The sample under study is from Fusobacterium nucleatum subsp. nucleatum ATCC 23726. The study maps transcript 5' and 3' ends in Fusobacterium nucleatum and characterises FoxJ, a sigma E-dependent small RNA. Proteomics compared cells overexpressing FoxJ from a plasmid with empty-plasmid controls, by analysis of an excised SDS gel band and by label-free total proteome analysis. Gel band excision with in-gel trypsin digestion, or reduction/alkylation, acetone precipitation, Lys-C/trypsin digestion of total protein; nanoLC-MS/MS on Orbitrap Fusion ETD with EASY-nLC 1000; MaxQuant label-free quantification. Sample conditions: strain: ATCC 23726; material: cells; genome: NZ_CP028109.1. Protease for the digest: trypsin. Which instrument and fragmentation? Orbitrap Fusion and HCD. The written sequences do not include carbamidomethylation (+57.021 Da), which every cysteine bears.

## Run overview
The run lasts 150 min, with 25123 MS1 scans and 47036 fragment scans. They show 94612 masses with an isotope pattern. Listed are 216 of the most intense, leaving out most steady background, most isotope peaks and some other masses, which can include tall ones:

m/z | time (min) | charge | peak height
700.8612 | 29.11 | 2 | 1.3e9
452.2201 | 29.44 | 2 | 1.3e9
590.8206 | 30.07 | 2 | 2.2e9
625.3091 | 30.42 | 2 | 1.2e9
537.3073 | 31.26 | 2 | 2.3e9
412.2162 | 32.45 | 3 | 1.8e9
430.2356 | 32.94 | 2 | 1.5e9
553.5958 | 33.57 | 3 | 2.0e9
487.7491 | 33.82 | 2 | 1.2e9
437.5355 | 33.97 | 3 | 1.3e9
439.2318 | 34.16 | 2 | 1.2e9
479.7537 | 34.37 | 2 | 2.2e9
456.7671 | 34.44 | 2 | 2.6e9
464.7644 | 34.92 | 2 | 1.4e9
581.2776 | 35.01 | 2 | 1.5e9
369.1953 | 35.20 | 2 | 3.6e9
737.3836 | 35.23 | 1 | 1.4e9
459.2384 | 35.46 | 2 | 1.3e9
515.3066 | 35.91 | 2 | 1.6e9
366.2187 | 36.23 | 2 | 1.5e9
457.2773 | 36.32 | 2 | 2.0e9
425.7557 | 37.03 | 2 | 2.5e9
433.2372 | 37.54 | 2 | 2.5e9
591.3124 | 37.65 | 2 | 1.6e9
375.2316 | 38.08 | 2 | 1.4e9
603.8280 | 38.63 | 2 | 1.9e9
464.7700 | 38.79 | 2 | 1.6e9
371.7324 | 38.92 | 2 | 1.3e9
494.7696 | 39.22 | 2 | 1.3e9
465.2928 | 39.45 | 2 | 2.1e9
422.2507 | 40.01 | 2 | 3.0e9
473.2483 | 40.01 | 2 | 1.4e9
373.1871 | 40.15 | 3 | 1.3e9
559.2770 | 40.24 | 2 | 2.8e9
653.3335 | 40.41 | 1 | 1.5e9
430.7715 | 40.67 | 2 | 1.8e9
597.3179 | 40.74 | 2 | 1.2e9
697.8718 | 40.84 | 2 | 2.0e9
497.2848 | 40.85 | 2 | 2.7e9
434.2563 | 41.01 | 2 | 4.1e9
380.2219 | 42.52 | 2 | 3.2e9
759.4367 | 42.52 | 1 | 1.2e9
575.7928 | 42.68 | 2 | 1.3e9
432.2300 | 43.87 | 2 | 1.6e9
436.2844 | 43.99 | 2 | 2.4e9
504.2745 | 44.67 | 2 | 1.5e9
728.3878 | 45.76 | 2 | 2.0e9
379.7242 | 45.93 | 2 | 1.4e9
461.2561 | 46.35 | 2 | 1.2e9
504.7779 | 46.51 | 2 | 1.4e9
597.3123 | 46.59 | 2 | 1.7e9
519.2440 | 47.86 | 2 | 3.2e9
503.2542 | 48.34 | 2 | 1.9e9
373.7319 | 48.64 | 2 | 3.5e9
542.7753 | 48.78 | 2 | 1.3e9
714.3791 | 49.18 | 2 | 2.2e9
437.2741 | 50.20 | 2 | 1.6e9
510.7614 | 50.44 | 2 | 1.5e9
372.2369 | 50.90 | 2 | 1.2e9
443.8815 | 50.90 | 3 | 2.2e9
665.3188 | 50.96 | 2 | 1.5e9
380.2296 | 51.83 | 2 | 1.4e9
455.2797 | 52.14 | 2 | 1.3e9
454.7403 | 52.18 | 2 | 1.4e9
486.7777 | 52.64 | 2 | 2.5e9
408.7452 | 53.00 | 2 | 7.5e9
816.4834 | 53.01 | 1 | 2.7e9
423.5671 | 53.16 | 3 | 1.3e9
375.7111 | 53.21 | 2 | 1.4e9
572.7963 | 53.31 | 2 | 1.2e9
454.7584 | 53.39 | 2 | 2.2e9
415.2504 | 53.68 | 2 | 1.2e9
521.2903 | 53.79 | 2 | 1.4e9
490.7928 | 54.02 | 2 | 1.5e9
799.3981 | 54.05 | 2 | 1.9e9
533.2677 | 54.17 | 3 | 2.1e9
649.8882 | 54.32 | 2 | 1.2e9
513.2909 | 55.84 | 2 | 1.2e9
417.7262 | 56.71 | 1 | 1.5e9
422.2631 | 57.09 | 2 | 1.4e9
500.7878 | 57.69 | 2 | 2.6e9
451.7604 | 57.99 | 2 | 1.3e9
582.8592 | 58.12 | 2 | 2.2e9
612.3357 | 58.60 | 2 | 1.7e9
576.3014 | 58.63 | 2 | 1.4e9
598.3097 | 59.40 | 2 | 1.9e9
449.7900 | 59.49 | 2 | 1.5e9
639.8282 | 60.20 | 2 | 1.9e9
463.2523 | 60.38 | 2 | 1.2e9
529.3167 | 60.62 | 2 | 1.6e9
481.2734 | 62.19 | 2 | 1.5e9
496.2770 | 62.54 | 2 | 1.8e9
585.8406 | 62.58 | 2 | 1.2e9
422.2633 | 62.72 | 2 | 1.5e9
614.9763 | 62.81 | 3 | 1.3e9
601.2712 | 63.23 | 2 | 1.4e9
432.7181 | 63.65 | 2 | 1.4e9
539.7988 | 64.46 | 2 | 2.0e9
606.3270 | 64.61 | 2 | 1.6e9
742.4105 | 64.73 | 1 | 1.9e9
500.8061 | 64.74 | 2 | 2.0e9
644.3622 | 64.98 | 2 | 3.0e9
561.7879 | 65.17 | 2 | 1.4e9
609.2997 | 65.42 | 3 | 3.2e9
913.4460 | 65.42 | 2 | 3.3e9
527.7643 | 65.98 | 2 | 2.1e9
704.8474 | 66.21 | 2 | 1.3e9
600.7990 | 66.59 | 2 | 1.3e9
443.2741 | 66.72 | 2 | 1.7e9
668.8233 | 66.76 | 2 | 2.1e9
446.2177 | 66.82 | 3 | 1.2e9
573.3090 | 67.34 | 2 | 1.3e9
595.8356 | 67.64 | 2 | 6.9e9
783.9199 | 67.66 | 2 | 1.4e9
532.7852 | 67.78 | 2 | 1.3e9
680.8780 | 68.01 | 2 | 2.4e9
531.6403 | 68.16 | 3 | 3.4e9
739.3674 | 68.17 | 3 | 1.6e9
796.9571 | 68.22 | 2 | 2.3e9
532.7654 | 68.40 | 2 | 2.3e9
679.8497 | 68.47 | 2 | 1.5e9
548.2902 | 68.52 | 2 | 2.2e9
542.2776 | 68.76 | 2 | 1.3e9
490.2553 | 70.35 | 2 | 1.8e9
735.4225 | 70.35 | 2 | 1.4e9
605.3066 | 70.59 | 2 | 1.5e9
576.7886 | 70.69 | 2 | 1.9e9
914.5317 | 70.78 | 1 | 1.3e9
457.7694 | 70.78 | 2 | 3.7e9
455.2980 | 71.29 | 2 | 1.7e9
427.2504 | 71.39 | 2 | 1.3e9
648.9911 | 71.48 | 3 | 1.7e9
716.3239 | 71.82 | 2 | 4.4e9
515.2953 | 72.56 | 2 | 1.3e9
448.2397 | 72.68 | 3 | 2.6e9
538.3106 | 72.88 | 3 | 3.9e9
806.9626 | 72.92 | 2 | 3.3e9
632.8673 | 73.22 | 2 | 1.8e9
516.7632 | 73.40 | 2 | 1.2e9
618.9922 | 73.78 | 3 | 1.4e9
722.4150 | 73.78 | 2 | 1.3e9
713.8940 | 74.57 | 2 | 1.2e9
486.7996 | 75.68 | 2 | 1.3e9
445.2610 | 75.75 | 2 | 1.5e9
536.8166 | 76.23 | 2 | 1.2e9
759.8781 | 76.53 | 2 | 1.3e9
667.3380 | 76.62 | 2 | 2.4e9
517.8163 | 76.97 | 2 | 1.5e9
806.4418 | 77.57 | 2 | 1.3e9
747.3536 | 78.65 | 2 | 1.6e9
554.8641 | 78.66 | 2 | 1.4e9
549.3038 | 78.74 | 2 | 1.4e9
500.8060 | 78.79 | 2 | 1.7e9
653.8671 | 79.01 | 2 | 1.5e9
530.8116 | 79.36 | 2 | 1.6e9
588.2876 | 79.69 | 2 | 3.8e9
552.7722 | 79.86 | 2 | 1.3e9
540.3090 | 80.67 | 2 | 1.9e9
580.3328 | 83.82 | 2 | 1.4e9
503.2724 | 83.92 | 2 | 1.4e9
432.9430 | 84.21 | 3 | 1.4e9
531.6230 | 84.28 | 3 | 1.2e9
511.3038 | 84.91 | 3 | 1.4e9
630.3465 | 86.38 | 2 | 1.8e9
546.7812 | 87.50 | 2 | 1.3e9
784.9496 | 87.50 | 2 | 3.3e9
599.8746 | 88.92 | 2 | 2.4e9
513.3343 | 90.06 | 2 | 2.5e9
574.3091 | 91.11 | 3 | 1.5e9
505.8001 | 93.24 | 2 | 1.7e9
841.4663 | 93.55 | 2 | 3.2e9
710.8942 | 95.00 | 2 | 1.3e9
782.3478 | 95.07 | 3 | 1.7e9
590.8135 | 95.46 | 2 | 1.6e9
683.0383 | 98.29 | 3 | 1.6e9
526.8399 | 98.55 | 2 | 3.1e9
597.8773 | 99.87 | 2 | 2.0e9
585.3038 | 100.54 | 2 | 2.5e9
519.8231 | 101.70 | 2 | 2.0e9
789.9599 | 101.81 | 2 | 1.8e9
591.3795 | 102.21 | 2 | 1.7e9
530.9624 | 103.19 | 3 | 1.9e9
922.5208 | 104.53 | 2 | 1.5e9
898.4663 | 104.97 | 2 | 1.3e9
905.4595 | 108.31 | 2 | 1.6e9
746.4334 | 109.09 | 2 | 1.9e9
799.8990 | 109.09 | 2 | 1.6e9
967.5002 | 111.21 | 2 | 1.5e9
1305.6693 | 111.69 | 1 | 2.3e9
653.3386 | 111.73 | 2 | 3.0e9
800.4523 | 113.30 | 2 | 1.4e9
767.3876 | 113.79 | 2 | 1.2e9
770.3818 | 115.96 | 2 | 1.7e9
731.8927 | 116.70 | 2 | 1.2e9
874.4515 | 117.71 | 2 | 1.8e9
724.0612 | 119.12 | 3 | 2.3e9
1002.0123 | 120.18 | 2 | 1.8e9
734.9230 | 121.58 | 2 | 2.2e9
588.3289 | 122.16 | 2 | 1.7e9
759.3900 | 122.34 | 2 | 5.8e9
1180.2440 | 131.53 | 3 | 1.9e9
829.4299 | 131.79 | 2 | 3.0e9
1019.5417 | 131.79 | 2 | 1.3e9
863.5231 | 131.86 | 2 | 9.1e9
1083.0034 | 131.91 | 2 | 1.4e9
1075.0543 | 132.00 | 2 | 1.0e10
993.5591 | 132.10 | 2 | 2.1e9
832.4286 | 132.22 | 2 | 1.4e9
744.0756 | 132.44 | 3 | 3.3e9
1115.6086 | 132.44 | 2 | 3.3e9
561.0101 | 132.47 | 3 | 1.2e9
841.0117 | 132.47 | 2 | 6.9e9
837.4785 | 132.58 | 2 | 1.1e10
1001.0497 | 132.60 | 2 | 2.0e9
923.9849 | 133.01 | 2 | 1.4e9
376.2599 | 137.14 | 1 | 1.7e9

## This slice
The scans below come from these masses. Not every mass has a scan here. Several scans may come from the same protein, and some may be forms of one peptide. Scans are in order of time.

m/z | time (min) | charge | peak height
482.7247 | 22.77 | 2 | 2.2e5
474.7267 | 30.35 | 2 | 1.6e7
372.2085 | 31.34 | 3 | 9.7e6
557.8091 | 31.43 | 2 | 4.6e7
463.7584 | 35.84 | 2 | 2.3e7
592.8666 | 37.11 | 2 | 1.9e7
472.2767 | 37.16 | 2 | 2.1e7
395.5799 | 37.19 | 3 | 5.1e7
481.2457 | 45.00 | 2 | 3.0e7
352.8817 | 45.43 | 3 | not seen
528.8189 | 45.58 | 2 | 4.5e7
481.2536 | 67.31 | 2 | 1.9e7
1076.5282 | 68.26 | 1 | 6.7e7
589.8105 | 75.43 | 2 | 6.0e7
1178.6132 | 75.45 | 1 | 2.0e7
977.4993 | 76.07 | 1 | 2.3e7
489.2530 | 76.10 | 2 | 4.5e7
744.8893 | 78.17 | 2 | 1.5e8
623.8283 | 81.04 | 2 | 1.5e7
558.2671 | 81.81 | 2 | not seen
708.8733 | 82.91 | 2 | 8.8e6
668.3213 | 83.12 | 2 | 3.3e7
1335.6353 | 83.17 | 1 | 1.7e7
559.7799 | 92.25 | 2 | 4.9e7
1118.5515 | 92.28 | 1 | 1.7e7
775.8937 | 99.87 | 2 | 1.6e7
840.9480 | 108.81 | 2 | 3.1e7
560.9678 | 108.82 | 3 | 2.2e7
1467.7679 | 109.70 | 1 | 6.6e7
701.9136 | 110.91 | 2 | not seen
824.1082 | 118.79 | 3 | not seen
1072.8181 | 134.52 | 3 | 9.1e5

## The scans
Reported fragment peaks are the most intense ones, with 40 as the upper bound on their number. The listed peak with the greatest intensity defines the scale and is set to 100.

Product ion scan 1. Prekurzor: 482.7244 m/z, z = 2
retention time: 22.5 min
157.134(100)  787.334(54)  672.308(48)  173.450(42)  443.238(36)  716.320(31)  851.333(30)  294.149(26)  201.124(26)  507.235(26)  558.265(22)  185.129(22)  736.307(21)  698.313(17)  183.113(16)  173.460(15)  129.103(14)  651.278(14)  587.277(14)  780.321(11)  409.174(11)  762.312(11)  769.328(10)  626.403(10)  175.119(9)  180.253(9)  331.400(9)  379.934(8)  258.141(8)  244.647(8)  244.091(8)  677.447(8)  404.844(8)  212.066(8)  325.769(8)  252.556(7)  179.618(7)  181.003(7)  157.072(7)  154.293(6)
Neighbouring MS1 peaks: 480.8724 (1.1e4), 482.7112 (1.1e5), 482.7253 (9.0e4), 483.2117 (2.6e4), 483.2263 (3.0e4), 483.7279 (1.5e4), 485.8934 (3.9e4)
Peak labels: 129.103 [y1-18] | 157.134 [a2] | 185.129 [b2] | 294.149 [y2] | 409.174 [y3] | 587.277 [y5-64] | 651.278 [y5] | 716.320 [y6-64] | 762.312 [y6-18] | 780.321 [y6]
First choice: ALENQDM[Oxidation]K
Reliability: 99%
Runners-up: none close

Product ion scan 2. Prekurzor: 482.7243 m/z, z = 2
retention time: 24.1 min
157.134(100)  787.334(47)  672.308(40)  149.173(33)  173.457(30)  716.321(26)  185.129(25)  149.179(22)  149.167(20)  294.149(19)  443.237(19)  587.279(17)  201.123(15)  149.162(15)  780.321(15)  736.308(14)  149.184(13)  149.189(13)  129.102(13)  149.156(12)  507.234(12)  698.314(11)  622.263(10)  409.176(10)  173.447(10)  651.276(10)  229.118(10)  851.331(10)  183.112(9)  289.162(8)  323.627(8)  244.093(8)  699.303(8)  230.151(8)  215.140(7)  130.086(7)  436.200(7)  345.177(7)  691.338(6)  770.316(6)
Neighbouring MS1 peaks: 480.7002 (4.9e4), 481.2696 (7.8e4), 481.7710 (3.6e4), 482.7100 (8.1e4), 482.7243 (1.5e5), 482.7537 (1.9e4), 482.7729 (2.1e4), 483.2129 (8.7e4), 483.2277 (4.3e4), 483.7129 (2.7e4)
The same precursor as scan 1, but 2 min later. Shared peaks include that scan's b2, y2, y3, y5 and y6.
Peak labels: 129.102 [y1-18] | 130.086 [y1-17] | 157.134 [a2] | 185.129 [b2] | 230.151 [y2-64] | 294.149 [y2] | 345.177 [y3-64] | 409.176 [y3] | 587.279 [y5-64] | 651.276 [y5] | 716.321 [y6-64] | 780.321 [y6]
First choice: ALENQDM[Oxidation]K
Reliability: 99%
Runners-up: none close
Probable second peptide in the scan: IDNDAM[Oxidation]NR (2+, m/z 482.71): 229.118 [b2] | 289.162 [y2] | 436.200 [y3] | 507.234 [y4] | 622.263 [y5] | 736.308 [y6] | 851.331 [y7]

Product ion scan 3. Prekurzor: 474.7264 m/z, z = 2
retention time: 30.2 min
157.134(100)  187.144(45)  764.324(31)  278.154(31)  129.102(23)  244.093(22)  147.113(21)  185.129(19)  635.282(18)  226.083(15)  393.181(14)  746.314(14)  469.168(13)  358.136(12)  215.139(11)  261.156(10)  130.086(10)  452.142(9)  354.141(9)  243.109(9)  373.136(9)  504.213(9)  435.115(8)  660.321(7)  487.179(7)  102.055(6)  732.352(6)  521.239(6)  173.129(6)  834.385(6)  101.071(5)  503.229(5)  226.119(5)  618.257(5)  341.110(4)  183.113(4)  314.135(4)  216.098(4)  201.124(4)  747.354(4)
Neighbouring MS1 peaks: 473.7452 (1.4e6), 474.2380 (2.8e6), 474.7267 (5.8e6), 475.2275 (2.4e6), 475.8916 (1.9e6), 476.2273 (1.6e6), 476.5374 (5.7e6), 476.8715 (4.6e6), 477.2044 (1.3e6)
Relative to scan 2, this peptide measures about 16.00 Da lighter. Shared peaks include that scan's b2. Shifted by that mass: that scan's y2 to 278.154, y3 to 393.181, y5 to 635.282, y6 to 764.324.
Peak labels: 101.071 [imm Q] | 102.055 [imm E] | 129.102 [y1-18] | 130.086 [y1-17] | 147.113 [y1] | 157.134 [a2] | 185.129 [b2] | 216.098 [internal EN-28] | 226.083 [internal EN-18] | 243.109 [internal NQ] | 244.093 [internal EN] | 278.154 [y2] | 358.136 [internal NQD] | 393.181 [y3] | 487.179 [internal ENQD] | 503.229 [y4-18] | 504.213 [y4-17] | 521.239 [y4] | 618.257 [y5-17] | 635.282 [y5] | 746.314 [y6-18] | 764.324 [y6]
First choice: ALENQDMK
Reliability: 99%
Runners-up: none close

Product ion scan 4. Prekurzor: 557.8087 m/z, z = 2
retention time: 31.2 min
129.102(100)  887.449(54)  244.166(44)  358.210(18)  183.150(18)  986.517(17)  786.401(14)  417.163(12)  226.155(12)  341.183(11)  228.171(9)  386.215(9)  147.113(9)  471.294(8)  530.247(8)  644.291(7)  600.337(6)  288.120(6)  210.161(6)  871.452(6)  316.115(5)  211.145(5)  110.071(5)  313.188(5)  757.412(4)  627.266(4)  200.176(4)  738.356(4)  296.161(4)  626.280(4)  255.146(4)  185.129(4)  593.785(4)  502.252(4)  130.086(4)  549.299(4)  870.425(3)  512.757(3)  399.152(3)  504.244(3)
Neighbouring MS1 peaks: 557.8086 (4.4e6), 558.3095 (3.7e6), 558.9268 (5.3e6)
Peak labels: 129.102 [y1-18] | 130.086 [y1-17] | 147.113 [y1] | 200.176 [a2] | 210.161 [b2-18] | 211.145 [b2-17] | 226.155 [y2-18] | 228.171 [b2] | 244.166 [y2] | 288.120 [internal TGE] | 316.115 [internal GEE] | 341.183 [y3-17] | 358.210 [y3] | 417.163 [internal TGEE] | 471.294 [y4] | 549.299 [p-17^2] | 600.337 [y5] | 757.412 [b7] | 786.401 [y7] | 870.425 [y8-17] | 871.452 [b8] | 887.449 [y8] | 986.517 [y9]
First choice: KVTGEELNPK
Reliability: 99%
Runners-up: none close

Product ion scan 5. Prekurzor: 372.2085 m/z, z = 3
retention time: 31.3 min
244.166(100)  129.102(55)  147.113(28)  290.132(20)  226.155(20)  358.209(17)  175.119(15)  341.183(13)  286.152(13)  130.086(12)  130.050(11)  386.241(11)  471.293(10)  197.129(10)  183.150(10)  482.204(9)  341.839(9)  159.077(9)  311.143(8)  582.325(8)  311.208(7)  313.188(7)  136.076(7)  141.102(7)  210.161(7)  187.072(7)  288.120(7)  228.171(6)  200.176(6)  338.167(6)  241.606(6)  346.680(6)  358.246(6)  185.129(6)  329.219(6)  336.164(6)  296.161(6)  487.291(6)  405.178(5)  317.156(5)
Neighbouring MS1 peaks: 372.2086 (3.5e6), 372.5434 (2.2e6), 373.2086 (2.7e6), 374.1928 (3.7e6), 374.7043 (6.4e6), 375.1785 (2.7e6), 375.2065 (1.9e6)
Same neutral mass as scan 4, in a different charge state and at about the same time. Recurring here: scan 4's b2, y1, y2, y3 and y4.
Peak labels: 129.102 [y1-18] | 130.086 [y1-17] | 147.113 [y1] | 159.077 [internal TG] | 187.072 [internal GE] | 200.176 [a2] | 210.161 [b2-18] | 226.155 [y2-18] | 228.171 [b2] | 244.166 [y2] | 288.120 [internal TGE] | 311.208 [b3-18] | 329.219 [b3] | 341.183 [y3-17] | 358.209 [y3] | 358.246 [a4] | 386.241 [b4] | 471.293 [y4] | 582.325 [y5-18]
First choice: KVTGEELNPK
Reliability: 99%
Runners-up: none close

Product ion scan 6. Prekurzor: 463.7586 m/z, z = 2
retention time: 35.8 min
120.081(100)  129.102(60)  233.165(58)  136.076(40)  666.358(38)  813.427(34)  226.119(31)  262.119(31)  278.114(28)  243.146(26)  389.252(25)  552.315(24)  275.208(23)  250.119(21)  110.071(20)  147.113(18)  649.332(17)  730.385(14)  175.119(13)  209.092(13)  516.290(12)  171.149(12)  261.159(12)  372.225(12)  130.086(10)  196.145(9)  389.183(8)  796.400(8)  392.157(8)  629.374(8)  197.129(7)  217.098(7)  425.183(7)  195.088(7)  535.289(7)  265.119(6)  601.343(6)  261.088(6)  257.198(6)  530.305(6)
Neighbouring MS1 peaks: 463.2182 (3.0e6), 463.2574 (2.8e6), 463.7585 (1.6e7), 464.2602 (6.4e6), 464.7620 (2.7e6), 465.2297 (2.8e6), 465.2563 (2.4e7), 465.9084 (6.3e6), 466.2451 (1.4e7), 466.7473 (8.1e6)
Peak labels: 120.081 [imm F] | 129.102 [y1-18] | 130.086 [y1-17] | 136.076 [imm Y] | 147.113 [y1] | 233.165 [a2] | 243.146 [internal NK] | 250.119 [internal NY-28] | 257.198 [y2-18] | 261.159 [b2] | 262.119 [internal FN] | 275.208 [y2] | 278.114 [internal NY] | 372.225 [y3-17] | 389.252 [y3] | 392.157 [internal NYN] | 425.183 [internal FNY] | 535.289 [y4-17] | 552.315 [y4] | 649.332 [y5-17] | 666.358 [y5] | 796.400 [y6-17] | 813.427 [y6]
First choice: IFNYNKK
Reliability: 99%
Runners-up: none close

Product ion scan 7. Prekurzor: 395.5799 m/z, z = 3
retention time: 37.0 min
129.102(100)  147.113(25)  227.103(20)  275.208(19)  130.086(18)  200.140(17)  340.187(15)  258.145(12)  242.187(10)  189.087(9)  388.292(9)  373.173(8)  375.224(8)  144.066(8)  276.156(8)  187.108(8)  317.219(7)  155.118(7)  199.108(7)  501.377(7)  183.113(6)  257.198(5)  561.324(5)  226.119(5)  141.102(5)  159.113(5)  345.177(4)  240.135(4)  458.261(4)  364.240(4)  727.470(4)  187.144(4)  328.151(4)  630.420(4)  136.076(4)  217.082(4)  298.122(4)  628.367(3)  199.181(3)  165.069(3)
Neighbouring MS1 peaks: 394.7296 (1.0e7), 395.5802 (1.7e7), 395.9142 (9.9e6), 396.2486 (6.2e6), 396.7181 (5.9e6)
Peak labels: 129.102 [y1-18] | 130.086 [y1-17] | 147.113 [y1] | 242.187 [b2] | 257.198 [y2-18] | 275.208 [y2] | 328.151 [internal TPE] | 340.187 [b3-17] | 345.177 [internal KDT] | 364.240 [y6^2] | 388.292 [y3] | 458.261 [b4] | 501.377 [y4] | 630.420 [y5] | 727.470 [y6]
First choice: LKDTPEIIKK
Reliability: 99%
Runners-up: none close

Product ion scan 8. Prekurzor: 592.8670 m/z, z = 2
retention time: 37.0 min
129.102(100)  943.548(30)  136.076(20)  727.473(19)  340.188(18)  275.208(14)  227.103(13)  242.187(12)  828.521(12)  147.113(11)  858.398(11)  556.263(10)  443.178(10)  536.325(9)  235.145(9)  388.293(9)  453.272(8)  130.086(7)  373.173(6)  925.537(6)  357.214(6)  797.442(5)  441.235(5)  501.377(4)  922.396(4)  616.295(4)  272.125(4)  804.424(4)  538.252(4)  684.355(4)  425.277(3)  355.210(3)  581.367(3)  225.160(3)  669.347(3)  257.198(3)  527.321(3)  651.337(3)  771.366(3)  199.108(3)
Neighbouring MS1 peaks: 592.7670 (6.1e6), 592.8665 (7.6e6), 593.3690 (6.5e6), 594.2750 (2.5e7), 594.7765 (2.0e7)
Same neutral mass as scan 7, in a different charge state and at about the same time. Shared peaks include that scan's b2, y1, y2, y3, y4 and y6.
Peak labels: 129.102 [y1-18] | 130.086 [y1-17] | 147.113 [y1] | 199.108 [internal TP] | 225.160 [b2-17] | 227.103 [internal PE] | 242.187 [b2] | 257.198 [y2-18] | 275.208 [y2] | 340.188 [b3-17] | 357.214 [b3] | 388.293 [y3] | 441.235 [b4-17] | 443.178 [internal DTPE] | 453.272 [internal PEII] | 501.377 [y4] | 527.321 [y9-18^2] | 536.325 [y9^2] | 581.367 [internal PEIIK] | 684.355 [b6] | 727.473 [y6] | 797.442 [b7] | 828.521 [y7] | 925.537 [y8-18] | 943.548 [y8]
First choice: LKDTPEIIKK
Reliability: 99%
Runners-up: none close

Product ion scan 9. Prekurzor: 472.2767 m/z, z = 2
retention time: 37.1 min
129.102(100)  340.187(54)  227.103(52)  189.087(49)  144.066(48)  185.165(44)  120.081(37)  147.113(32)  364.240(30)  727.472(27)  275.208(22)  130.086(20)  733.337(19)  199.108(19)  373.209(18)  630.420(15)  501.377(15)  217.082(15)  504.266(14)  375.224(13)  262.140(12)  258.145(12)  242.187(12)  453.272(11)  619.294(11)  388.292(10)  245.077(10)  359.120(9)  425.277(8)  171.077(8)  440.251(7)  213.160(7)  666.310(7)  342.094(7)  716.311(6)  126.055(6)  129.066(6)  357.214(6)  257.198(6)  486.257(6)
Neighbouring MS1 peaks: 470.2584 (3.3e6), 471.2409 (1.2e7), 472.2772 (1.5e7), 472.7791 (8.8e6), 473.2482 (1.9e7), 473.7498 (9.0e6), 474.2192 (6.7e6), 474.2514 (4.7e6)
Compared with scan 7, this peptide measures about 241.18 Da lighter. Shared peaks include that scan's y1, y2, y3, y4, y5, y6 and y6^2. Moved by the same mass: that scan's b4 to 217.082 (b2 here).
Peak labels: 129.102 [y1-18] | 130.086 [y1-17] | 147.113 [y1] | 189.087 [a2] | 217.082 [b2] | 257.198 [y2-18] | 275.208 [y2] | 340.187 [internal PEI] | 364.240 [y6^2] | 388.292 [y3] | 453.272 [internal PEII] | 501.377 [y4] | 630.420 [y5] | 727.472 [y6]
First choice: DTPEIIKK
Reliability: 99%
Runners-up: none close
Probable second peptide in the scan: LVNDELDK (2+, m/z 473.25): 213.160 [b2] | 262.140 [y2] | 375.224 [y3] | 504.266 [y4] | 619.294 [y5] | 733.337 [y6]

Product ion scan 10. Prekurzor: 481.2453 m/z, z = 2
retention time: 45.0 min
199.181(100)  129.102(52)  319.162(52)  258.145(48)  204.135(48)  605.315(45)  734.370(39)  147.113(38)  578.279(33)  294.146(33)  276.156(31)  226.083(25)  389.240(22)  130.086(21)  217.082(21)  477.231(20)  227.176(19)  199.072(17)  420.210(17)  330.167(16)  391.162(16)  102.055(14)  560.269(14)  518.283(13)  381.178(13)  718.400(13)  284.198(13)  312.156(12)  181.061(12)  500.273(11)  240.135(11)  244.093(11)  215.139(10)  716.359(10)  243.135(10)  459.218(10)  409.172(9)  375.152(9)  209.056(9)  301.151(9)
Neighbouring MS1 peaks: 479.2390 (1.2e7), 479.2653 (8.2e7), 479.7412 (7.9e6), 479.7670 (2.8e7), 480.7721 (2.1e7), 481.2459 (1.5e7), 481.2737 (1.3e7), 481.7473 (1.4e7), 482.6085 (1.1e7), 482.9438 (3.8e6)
Peak labels: 102.055 [a1] | 129.102 [y1-18] | 130.086 [y1-17] | 147.113 [y1] | 226.083 [b2-18] | 244.093 [b2] | 258.145 [y2-18] | 276.156 [y2] | 312.156 [internal LSE-18] | 330.167 [internal LSE] | 389.240 [y3] | 500.273 [y4-18] | 518.283 [y4] | 605.315 [y5] | 718.400 [y6]
First choice: ENLSEIEK
Reliability: 70%
Runners-up: ENISELEK - 25%
The sequence fits with Ile and with Leu.

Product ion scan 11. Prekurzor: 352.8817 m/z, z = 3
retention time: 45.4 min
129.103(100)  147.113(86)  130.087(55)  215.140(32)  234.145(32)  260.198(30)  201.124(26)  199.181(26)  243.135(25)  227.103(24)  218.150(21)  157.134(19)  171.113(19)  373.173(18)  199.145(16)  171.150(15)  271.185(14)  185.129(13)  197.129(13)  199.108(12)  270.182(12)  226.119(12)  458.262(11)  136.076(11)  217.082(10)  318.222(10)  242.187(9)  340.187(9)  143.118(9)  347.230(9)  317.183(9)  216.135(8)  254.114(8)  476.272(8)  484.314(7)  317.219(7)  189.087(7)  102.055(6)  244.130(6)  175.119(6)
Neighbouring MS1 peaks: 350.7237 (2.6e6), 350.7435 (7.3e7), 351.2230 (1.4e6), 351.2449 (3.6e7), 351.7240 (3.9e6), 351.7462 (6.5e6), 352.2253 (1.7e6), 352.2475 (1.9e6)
Compared with scan 7, this peptide measures about 128.09 Da lighter. Recurring here: that scan's b2, b4 and y1. Moved by the same mass: scan 7's y3 to 260.198 (y2 here).
Peak labels: 102.055 [imm E] | 129.103 [y1-18] | 130.087 [y1-17] | 147.113 [y1] | 234.145 [y6^3] | 242.187 [b2] | 260.198 [y2] | 340.187 [b3-17] | 458.262 [b4] | 484.314 [y4-18]
First choice: LKDTPEIIK
Reliability: 99%
Runners-up: none close

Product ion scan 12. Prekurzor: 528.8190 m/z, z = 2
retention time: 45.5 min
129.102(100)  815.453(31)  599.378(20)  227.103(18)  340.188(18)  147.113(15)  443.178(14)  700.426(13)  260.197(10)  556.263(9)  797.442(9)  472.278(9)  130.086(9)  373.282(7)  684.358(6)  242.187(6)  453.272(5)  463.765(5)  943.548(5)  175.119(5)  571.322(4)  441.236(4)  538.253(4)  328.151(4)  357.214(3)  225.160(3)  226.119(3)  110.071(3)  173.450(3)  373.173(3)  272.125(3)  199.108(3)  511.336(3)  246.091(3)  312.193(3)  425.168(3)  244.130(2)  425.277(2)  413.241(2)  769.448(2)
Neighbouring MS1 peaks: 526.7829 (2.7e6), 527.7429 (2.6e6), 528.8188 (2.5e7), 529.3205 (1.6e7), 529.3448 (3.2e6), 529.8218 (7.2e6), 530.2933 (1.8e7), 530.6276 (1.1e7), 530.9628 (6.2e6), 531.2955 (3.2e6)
The same neutral mass as scan 11, in a different charge state and at about the same time. The peaks in common include that scan's b2, y1 and y2.
Peak labels: 129.102 [y1-18] | 130.086 [y1-17] | 147.113 [y1] | 199.108 [internal TP] | 225.160 [b2-17] | 227.103 [internal PE] | 242.187 [b2] | 244.130 [internal KD] | 260.197 [y2] | 328.151 [internal TPE] | 340.188 [b3-17] | 357.214 [b3] | 373.282 [y3] | 441.236 [b4-17] | 443.178 [internal DTPE] | 453.272 [internal PEII] | 463.765 [y8-17^2] | 472.278 [y8^2] | 599.378 [y5] | 684.358 [b6] | 700.426 [y6] | 769.448 [a7] | 797.442 [b7] | 815.453 [y7] | 943.548 [y8]
First choice: LKDTPEIIK
Reliability: 99%
Runners-up: none close

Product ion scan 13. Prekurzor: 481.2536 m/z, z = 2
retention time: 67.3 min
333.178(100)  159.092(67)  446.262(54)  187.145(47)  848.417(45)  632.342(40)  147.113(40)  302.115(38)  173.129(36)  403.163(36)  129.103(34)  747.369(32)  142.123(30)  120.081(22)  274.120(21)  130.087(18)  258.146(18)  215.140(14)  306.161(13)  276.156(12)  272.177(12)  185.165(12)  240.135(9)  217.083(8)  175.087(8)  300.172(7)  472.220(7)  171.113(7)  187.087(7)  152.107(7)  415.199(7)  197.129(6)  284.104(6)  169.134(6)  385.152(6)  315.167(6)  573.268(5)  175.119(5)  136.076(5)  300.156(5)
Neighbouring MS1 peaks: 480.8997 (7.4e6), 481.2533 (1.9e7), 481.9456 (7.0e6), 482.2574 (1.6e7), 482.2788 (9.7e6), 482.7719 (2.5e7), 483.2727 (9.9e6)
Peak labels: 129.103 [y1-18] | 130.087 [y1-17] | 147.113 [y1] | 159.092 [imm W] | 171.113 [internal LG] | 187.145 [a2] | 197.129 [b2-18] | 215.140 [b2] | 217.083 [internal TD] | 258.146 [y2-18] | 272.177 [internal WL-28] | 274.120 [internal DW-28] | 276.156 [y2] | 300.156 [internal LGE] | 300.172 [internal WL] | 302.115 [internal DW] | 315.167 [y3-18] | 333.178 [y3] | 385.152 [internal TDW-18] | 403.163 [internal TDW] | 415.199 [internal DWL] | 446.262 [y4] | 472.220 [internal DWLG] | 632.342 [y5] | 747.369 [y6] | 848.417 [y7]
First choice: ITDWLGEK
Reliability: 99%
Runners-up: none close

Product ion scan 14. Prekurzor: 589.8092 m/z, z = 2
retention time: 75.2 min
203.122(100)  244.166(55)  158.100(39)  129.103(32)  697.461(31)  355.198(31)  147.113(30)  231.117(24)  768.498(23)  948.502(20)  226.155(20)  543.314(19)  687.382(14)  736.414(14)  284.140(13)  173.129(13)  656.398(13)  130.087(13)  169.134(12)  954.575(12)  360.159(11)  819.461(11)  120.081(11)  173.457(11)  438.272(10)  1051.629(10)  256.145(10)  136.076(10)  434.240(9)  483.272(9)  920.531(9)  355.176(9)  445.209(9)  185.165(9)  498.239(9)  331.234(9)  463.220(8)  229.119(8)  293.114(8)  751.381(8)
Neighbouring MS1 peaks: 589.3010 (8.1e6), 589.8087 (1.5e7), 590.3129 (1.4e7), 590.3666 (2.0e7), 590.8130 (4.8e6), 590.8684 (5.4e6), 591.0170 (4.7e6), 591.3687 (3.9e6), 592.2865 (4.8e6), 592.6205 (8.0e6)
Peak labels: 129.103 [y1-18] | 130.087 [y1-17] | 136.076 [imm Y] | 147.113 [y1] | 203.122 [a2] | 229.119 [internal VE] | 231.117 [b2] | 244.166 [y2] | 293.114 [internal EY] | 355.198 [y3-18] | 360.159 [b3] | 463.220 [internal EYLG] | 543.314 [y5] | 656.398 [y6] | 819.461 [y7] | 948.502 [y8]
First choice: MVEYLGIEPK
Reliability: 99%
Runners-up: none close
Probable second peptide in the scan: KPWAPVGIALK (2+, m/z 590.37): 226.155 [b2] | 331.234 [y3] | 483.272 [b4] | 697.461 [y7] | 736.414 [b7] | 768.498 [y8] | 920.531 [b9] | 954.575 [y9] | 1051.629 [y10]

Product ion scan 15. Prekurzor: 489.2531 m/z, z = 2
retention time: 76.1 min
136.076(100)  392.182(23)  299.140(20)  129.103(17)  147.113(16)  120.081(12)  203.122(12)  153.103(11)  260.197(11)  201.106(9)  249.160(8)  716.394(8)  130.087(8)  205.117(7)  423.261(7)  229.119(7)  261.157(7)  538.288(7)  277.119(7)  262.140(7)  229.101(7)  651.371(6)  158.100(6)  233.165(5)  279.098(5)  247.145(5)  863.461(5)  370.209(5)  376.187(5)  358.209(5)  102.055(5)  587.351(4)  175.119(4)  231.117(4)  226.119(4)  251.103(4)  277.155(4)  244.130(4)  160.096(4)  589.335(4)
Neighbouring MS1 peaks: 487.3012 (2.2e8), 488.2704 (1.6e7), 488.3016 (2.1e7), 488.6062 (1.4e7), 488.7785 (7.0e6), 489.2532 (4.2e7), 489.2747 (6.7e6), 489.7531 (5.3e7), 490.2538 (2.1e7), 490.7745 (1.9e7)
Peak labels: 129.103 [y1-18] | 130.087 [y1-17] | 136.076 [imm Y] | 147.113 [y1] | 229.119 [internal ID] | 249.160 [internal YI-28] | 251.103 [internal DY-28] | 260.197 [y2] | 277.155 [internal YI] | 279.098 [internal DY] | 299.140 [a2] | 392.182 [internal YID] | 423.261 [y3] | 538.288 [y4] | 651.371 [y5]
First choice: YYIDYLK
Reliability: 99%
Runners-up: none close

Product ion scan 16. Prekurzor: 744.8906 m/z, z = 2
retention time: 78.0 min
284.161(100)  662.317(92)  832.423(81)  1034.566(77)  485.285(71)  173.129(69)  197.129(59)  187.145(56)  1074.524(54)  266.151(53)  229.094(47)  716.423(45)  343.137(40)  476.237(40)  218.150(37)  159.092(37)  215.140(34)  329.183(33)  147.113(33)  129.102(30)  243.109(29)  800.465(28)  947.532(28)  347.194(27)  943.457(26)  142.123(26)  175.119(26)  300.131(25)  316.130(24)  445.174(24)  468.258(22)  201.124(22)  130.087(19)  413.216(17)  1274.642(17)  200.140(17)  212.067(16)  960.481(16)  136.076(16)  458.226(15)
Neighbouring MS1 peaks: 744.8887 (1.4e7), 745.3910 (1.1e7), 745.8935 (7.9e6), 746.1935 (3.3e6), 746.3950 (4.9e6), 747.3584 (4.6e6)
Peak labels: 129.102 [y1-18] | 130.087 [y1-17] | 147.113 [y1] | 159.092 [imm W] | 187.145 [a2] | 197.129 [b2-18] | 200.140 [y2-18] | 201.124 [y2-17] | 215.140 [b2] | 218.150 [y2] | 243.109 [internal NQ] | 284.161 [b3-18] | 300.131 [internal NQG] | 316.130 [internal WE] | 329.183 [y3-18] | 347.194 [y3] | 413.216 [internal INQG] | 445.174 [internal WEE] | 458.226 [y4-18] | 476.237 [y4] | 662.317 [y5] | 832.423 [y7] | 943.457 [y8-17] | 960.481 [y8] | 1074.524 [y9] | 1274.642 [y11]
First choice: LTSINQGIWEEAK
Reliability: 99%
Runners-up: none close
Probable second peptide in the scan: NNNISFTTIPVNR (2+, m/z 745.39): 175.119 [y1] | 229.094 [b2] | 343.137 [b3] | 485.285 [y4] | 800.465 [y7] | 947.532 [y8] | 1034.566 [y9]

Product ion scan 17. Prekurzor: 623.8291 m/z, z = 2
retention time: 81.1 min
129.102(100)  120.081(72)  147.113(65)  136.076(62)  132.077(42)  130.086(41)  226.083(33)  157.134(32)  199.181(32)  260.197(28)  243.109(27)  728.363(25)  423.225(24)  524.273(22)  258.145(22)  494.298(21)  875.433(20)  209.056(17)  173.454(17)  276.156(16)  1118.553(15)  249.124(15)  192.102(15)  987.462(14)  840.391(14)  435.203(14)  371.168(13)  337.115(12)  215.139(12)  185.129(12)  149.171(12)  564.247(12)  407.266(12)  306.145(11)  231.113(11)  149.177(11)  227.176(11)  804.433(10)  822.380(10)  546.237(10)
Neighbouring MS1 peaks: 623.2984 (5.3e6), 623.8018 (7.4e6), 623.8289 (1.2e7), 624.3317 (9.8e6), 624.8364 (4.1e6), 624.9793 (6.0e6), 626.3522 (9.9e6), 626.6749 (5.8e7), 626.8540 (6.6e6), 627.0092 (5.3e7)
Peak labels: 120.081 [imm F] | 129.102 [y1-18] | 130.086 [y1-17] | 136.076 [imm Y] | 147.113 [y1] | 260.197 [y2] | 407.266 [y3] | 494.298 [y4] | 804.433 [y6] | 822.380 [b7-18] | 840.391 [b7] | 987.462 [b8] | 1118.553 [y9]
First choice: KAQDFYSFLK
Reliability: 99%
Runners-up: none close

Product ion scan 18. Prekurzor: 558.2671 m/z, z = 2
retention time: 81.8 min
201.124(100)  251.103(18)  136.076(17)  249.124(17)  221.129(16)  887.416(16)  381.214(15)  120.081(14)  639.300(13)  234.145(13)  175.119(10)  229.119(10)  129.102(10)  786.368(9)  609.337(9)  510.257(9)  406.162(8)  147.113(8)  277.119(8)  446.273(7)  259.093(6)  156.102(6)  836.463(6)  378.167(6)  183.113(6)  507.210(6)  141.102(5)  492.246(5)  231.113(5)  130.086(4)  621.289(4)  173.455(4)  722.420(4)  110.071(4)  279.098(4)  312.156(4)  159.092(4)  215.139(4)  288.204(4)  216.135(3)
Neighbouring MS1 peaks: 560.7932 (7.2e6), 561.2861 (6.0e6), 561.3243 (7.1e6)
Peak labels: 120.081 [imm F] | 129.102 [y1-18] | 130.086 [y1-17] | 147.113 [y1] | 201.124 [a2] | 215.139 [internal IT] | 216.135 [y2-18] | 221.129 [internal TF-28] | 229.119 [b2] | 231.113 [internal TF-18] | 234.145 [y2] | 249.124 [internal TF] | 259.093 [internal EE] | 277.119 [internal FE] | 312.156 [b3-18] | 378.167 [internal TFE] | 381.214 [y3] | 406.162 [internal FEE] | 492.246 [y4-18] | 507.210 [internal TFEE] | 510.257 [y4] | 621.289 [y5-18] | 639.300 [y5] | 786.368 [y6] | 887.416 [y7]
First choice: DITFEEFSK
Reliability: 99%
Runners-up: none close

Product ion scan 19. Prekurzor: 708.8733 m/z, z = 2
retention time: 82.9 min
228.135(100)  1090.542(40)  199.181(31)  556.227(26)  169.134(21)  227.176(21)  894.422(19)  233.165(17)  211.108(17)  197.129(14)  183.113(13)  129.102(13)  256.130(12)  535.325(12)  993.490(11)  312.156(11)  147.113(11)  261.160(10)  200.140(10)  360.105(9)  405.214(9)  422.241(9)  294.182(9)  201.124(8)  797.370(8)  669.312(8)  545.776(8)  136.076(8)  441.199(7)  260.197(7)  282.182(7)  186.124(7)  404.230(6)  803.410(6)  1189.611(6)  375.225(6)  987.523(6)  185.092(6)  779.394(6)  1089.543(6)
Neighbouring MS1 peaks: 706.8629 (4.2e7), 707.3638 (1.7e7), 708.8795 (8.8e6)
Peak labels: 129.102 [y1-18] | 147.113 [y1] | 169.134 [internal VP-28] | 197.129 [internal VP] | 200.140 [a2] | 211.108 [b2-17] | 228.135 [b2] | 294.182 [y2] | 312.156 [internal PVD] | 360.105 [internal DED] | 404.230 [y3-18] | 405.214 [y3-17] | 422.241 [y3] | 441.199 [internal PVDE] | 535.325 [y4] | 545.776 [y9^2] | 556.227 [internal PVDED] | 669.312 [internal PVDEDI] | 779.394 [y6] | 894.422 [y7] | 993.490 [y8] | 1090.542 [y9] | 1189.611 [y10]
First choice: INVPVDEDIQFK
Reliability: 99%
Runners-up: none close

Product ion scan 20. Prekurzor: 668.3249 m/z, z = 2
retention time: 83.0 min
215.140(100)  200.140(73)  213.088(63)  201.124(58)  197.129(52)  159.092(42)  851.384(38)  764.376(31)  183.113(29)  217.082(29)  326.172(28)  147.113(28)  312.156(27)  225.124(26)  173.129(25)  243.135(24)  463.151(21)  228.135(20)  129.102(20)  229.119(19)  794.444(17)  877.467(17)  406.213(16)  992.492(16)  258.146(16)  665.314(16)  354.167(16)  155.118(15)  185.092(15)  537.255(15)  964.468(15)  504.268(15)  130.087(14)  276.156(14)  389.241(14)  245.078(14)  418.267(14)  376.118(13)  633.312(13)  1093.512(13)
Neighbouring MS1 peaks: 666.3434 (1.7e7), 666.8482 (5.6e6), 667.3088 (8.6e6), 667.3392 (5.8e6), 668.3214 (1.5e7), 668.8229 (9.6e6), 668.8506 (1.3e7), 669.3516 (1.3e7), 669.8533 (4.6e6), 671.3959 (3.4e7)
Peak labels: 129.102 [y1-18] | 130.087 [y1-17] | 147.113 [y1] | 215.140 [a2] | 225.124 [b2-18] | 243.135 [b2] | 258.146 [y2-18] | 276.156 [y2] | 354.167 [b3-18] | 376.118 [internal MED] | 389.241 [y3] | 463.151 [internal SMED] | 504.268 [y4] | 633.312 [y5] | 851.384 [y7] | 964.468 [y8] | 1093.512 [y9]
First choice: EIELSMEDIEK
Reliability: 99%
Runners-up: none close

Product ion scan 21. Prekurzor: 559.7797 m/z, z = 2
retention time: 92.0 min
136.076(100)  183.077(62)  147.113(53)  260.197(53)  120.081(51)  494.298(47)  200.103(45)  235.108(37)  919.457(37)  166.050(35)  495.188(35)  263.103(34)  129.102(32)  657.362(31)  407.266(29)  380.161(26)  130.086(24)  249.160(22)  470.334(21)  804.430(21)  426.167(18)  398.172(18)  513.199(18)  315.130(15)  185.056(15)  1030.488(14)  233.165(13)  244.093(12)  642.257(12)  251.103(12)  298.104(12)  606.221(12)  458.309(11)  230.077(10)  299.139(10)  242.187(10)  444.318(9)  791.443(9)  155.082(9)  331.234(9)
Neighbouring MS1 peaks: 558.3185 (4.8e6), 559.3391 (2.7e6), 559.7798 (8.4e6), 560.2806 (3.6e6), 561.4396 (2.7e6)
Against scan 17, this peptide measures about 128.10 Da lighter. Recurring here: scan 17's y1, y2, y3, y4 and y6.
Peak labels: 120.081 [imm F] | 129.102 [y1-18] | 130.086 [y1-17] | 136.076 [imm Y] | 147.113 [y1] | 183.077 [b2-17] | 200.103 [b2] | 235.108 [internal SF] | 242.187 [y2-18] | 244.093 [internal QD] | 251.103 [internal YS] | 260.197 [y2] | 263.103 [internal DF] | 298.104 [b3-17] | 315.130 [b3] | 380.161 [internal FYS-18] | 398.172 [internal FYS] | 407.266 [y3] | 426.167 [internal DFY] | 494.298 [y4] | 513.199 [internal DFYS] | 657.362 [y5] | 804.430 [y6] | 919.457 [y7] | 1030.488 [y8-17]
First choice: AQDFYSFLK
Reliability: 99%
Runners-up: none close

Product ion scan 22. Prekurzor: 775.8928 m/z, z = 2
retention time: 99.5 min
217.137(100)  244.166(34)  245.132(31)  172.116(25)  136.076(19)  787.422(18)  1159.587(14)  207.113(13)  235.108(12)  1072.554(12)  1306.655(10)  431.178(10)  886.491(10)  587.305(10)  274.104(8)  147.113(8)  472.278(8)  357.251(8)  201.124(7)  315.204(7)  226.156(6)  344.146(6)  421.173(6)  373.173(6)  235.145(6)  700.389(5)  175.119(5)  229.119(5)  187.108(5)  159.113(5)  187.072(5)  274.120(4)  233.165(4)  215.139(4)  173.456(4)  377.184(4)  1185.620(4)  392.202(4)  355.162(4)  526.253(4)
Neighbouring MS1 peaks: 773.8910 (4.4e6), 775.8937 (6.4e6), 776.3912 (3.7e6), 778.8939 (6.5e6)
Peak labels: 147.113 [y1] | 159.113 [internal VS-28] | 187.072 [internal GE] | 187.108 [internal VS] | 201.124 [internal SI] | 207.113 [internal FS-28] | 217.137 [a2] | 226.156 [y2-18] | 229.119 [internal EV] | 235.108 [internal FS] | 244.166 [y2] | 245.132 [b2] | 274.104 [internal SGE] | 344.146 [internal IDD] | 357.251 [y3] | 373.173 [internal SGEV] | 392.202 [b3] | 421.173 [internal FSGE] | 431.178 [internal SIDD] | 472.278 [y4] | 587.305 [y5] | 700.389 [y6] | 787.422 [y7] | 886.491 [y8] | 1072.554 [y10] | 1159.587 [y11] | 1306.655 [y12]
First choice: MIFSGEVSIDDLPK
Reliability: 99%
Runners-up: none close

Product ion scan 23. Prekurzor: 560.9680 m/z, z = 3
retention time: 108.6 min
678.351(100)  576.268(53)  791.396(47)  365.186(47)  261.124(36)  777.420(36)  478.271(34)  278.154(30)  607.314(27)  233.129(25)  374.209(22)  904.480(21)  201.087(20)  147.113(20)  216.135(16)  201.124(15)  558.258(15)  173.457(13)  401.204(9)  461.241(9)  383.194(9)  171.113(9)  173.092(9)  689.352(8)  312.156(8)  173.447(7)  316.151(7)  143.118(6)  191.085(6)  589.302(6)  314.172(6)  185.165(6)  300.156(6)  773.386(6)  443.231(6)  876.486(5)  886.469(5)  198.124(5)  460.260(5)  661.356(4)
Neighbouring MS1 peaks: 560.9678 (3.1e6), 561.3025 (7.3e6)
Peak labels: 143.118 [internal VA-28] | 147.113 [y1] | 171.113 [internal VA] | 173.092 [internal AE-28] | 198.124 [b2-18] | 201.087 [internal AE] | 201.124 [internal LS] | 216.135 [b2] | 261.124 [y2-17] | 278.154 [y2] | 300.156 [internal VAE] | 314.172 [internal AEL] | 316.151 [internal LSD] | 365.186 [y3] | 374.209 [internal PYL] | 401.204 [internal AELS] | 460.260 [y4-18] | 461.241 [y4-17] | 478.271 [y4] | 576.268 [internal PYLSD] | 589.302 [y5-18] | 607.314 [y5] | 678.351 [y6] | 689.352 [internal PYLSDL] | 773.386 [b7-18] | 777.420 [y7] | 791.396 [b7] | 876.486 [a8] | 886.469 [b8-18] | 904.480 [b8]
First choice: SKPYLSDLVAELSMK
Reliability: 99%
Runners-up: none close

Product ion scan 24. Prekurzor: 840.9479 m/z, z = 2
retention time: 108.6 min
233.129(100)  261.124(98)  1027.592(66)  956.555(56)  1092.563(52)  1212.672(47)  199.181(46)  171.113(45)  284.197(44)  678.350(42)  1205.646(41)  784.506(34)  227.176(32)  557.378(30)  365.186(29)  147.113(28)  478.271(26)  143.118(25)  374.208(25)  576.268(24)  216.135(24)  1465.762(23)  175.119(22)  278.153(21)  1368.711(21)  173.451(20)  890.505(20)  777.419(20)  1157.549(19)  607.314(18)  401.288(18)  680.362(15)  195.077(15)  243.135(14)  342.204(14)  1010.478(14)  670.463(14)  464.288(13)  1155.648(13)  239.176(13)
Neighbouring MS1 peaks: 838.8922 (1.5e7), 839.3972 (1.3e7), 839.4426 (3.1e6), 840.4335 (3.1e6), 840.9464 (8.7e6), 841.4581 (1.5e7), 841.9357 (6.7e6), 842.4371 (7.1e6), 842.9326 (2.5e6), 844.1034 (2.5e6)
Same neutral mass as scan 23, at another charge and at about the same time. The peaks in common include that scan's b2, y1, y2, y3, y4, y5, y6 and y7.
Peak labels: 147.113 [y1] | 216.135 [b2] | 261.124 [y2-17] | 278.153 [y2] | 284.197 [internal LVA] | 365.186 [y3] | 374.208 [internal PYL] | 478.271 [y4] | 576.268 [internal PYLSD] | 607.314 [y5] | 678.350 [y6] | 777.419 [y7] | 890.505 [y8] | 1092.563 [y10] | 1205.646 [y11] | 1368.711 [y12] | 1465.762 [y13]
First choice: SKPYLSDLVAELSMK
Reliability: 99%
Runners-up: none close
Probable second peptide in the scan: LLDQGQAGDNIGVLLR (2+, m/z 841.47): 175.119 [y1] | 227.176 [b2] | 342.204 [b3] | 401.288 [y3] | 557.378 [y5] | 670.463 [y6] | 784.506 [y7] | 956.555 [y9] | 1027.592 [y10] | 1155.648 [y11] | 1212.672 [y12]

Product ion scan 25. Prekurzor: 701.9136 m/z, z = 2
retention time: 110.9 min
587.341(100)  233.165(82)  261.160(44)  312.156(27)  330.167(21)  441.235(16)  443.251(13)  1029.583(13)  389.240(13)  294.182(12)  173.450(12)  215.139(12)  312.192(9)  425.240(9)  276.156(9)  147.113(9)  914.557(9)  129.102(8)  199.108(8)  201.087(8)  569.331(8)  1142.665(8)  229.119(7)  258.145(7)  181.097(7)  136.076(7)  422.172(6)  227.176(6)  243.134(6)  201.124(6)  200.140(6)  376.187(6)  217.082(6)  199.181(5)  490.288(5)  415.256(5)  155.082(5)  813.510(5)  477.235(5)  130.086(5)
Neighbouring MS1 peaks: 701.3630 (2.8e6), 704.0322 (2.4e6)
Peak labels: 129.102 [y1-18] | 130.086 [y1-17] | 147.113 [y1] | 181.097 [internal PT-18] | 199.108 [internal PT] | 199.181 [internal LI-28] | 201.124 [internal ID-28] | 215.139 [internal TL] | 217.082 [internal DT] | 227.176 [internal LI] | 229.119 [internal ID] | 233.165 [a2] | 243.134 [internal IE] | 258.145 [y2-18] | 261.160 [b2] | 276.156 [y2] | 294.182 [internal IPT-18] | 312.156 [internal IDT-18] | 312.192 [internal IPT] | 330.167 [internal IDT] | 376.187 [internal FID] | 389.240 [y3] | 441.235 [internal PTIE] | 443.251 [internal IDTL] | 477.235 [internal FIDT] | 490.288 [y4] | 569.331 [y5-18] | 587.341 [y5] | 813.510 [y7] | 914.557 [y8] | 1029.583 [y9] | 1142.665 [y10]
First choice: IFIDTLIPTIEK
Reliability: 99%
Runners-up: none close

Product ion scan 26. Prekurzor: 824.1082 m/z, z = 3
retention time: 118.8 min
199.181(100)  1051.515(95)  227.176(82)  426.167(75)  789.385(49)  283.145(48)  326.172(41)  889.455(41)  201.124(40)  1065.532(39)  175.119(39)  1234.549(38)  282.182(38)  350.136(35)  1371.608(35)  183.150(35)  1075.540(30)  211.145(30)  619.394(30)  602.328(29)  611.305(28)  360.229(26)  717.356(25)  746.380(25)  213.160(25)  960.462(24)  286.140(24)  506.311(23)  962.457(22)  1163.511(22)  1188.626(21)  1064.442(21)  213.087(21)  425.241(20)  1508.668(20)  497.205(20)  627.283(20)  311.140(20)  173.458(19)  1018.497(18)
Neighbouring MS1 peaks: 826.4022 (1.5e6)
Peak labels: none made
First choice: none found

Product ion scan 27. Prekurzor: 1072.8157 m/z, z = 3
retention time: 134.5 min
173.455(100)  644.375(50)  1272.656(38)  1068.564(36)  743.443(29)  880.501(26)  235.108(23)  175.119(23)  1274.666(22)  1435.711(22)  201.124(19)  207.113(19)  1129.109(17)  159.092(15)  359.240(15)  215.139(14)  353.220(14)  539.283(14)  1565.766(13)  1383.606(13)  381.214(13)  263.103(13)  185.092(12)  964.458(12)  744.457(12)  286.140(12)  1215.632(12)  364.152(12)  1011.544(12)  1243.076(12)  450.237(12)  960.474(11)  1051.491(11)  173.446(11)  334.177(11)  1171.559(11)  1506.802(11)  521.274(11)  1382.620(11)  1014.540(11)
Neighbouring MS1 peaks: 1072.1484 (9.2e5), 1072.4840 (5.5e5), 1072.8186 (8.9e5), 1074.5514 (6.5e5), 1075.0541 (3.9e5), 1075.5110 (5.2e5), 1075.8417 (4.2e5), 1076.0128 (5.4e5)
Peak labels: none made
First choice: unknown

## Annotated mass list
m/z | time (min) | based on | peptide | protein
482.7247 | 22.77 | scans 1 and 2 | ALENQDM[Oxidation]K | taq
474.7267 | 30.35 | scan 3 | ALENQDMK | taq
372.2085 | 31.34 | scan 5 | KVTGEELNPK | taq
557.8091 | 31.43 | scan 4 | KVTGEELNPK | taq
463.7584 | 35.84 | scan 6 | IFNYNKK | taq
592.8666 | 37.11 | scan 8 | LKDTPEIIKK | taq
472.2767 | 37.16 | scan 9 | DTPEIIKK | taq
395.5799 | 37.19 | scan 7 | LKDTPEIIKK | taq
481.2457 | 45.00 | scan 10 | ENLSEIEK (I or L uncertain) | taq
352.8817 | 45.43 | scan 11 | LKDTPEIIK | taq
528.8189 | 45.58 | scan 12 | LKDTPEIIK | taq
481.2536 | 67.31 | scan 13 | ITDWLGEK | taq
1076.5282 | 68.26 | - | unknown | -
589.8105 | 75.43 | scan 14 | MVEYLGIEPK | taq
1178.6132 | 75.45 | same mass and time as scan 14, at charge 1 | MVEYLGIEPK | taq
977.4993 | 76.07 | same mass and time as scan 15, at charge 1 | YYIDYLK | taq
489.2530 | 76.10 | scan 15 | YYIDYLK | taq
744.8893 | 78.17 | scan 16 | LTSINQGIWEEAK | taq
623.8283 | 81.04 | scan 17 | KAQDFYSFLK | taq
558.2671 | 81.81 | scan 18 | DITFEEFSK | taq
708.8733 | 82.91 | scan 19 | INVPVDEDIQFK | taq
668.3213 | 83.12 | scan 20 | EIELSMEDIEK | taq
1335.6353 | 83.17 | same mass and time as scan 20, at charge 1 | EIELSMEDIEK | taq
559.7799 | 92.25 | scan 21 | AQDFYSFLK | taq
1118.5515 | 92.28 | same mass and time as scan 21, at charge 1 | AQDFYSFLK | taq
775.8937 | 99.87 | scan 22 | MIFSGEVSIDDLPK | taq
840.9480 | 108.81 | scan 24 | SKPYLSDLVAELSMK | taq
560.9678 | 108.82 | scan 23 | SKPYLSDLVAELSMK | taq
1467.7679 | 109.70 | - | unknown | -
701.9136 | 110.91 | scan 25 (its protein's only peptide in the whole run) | IFIDTLIPTIEK | Mannosyl-glycoprotein endo-beta-N-acetylglucosaminidase (D5RDJ9) (rests on one peptide)
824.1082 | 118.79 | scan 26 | unknown | -
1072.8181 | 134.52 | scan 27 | unknown | -

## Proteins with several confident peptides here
- Scans 1, 2, 3, 4, 5, 6, 7, 8, 9, 10, 11, 12, 13, 14, 15, 16, 17, 18, 19, 20, 21, 22, 23 and 24: 18 peptides of Metal-dependent carboxypeptidase (taq, D5RE17). These scans cover residues 34-48, 70-77, 79-89, 104-116, 131-137, 197-208, 315-333, 365-378, 384-393, 439-446, 448-455 and 462-487 of its 496 residues.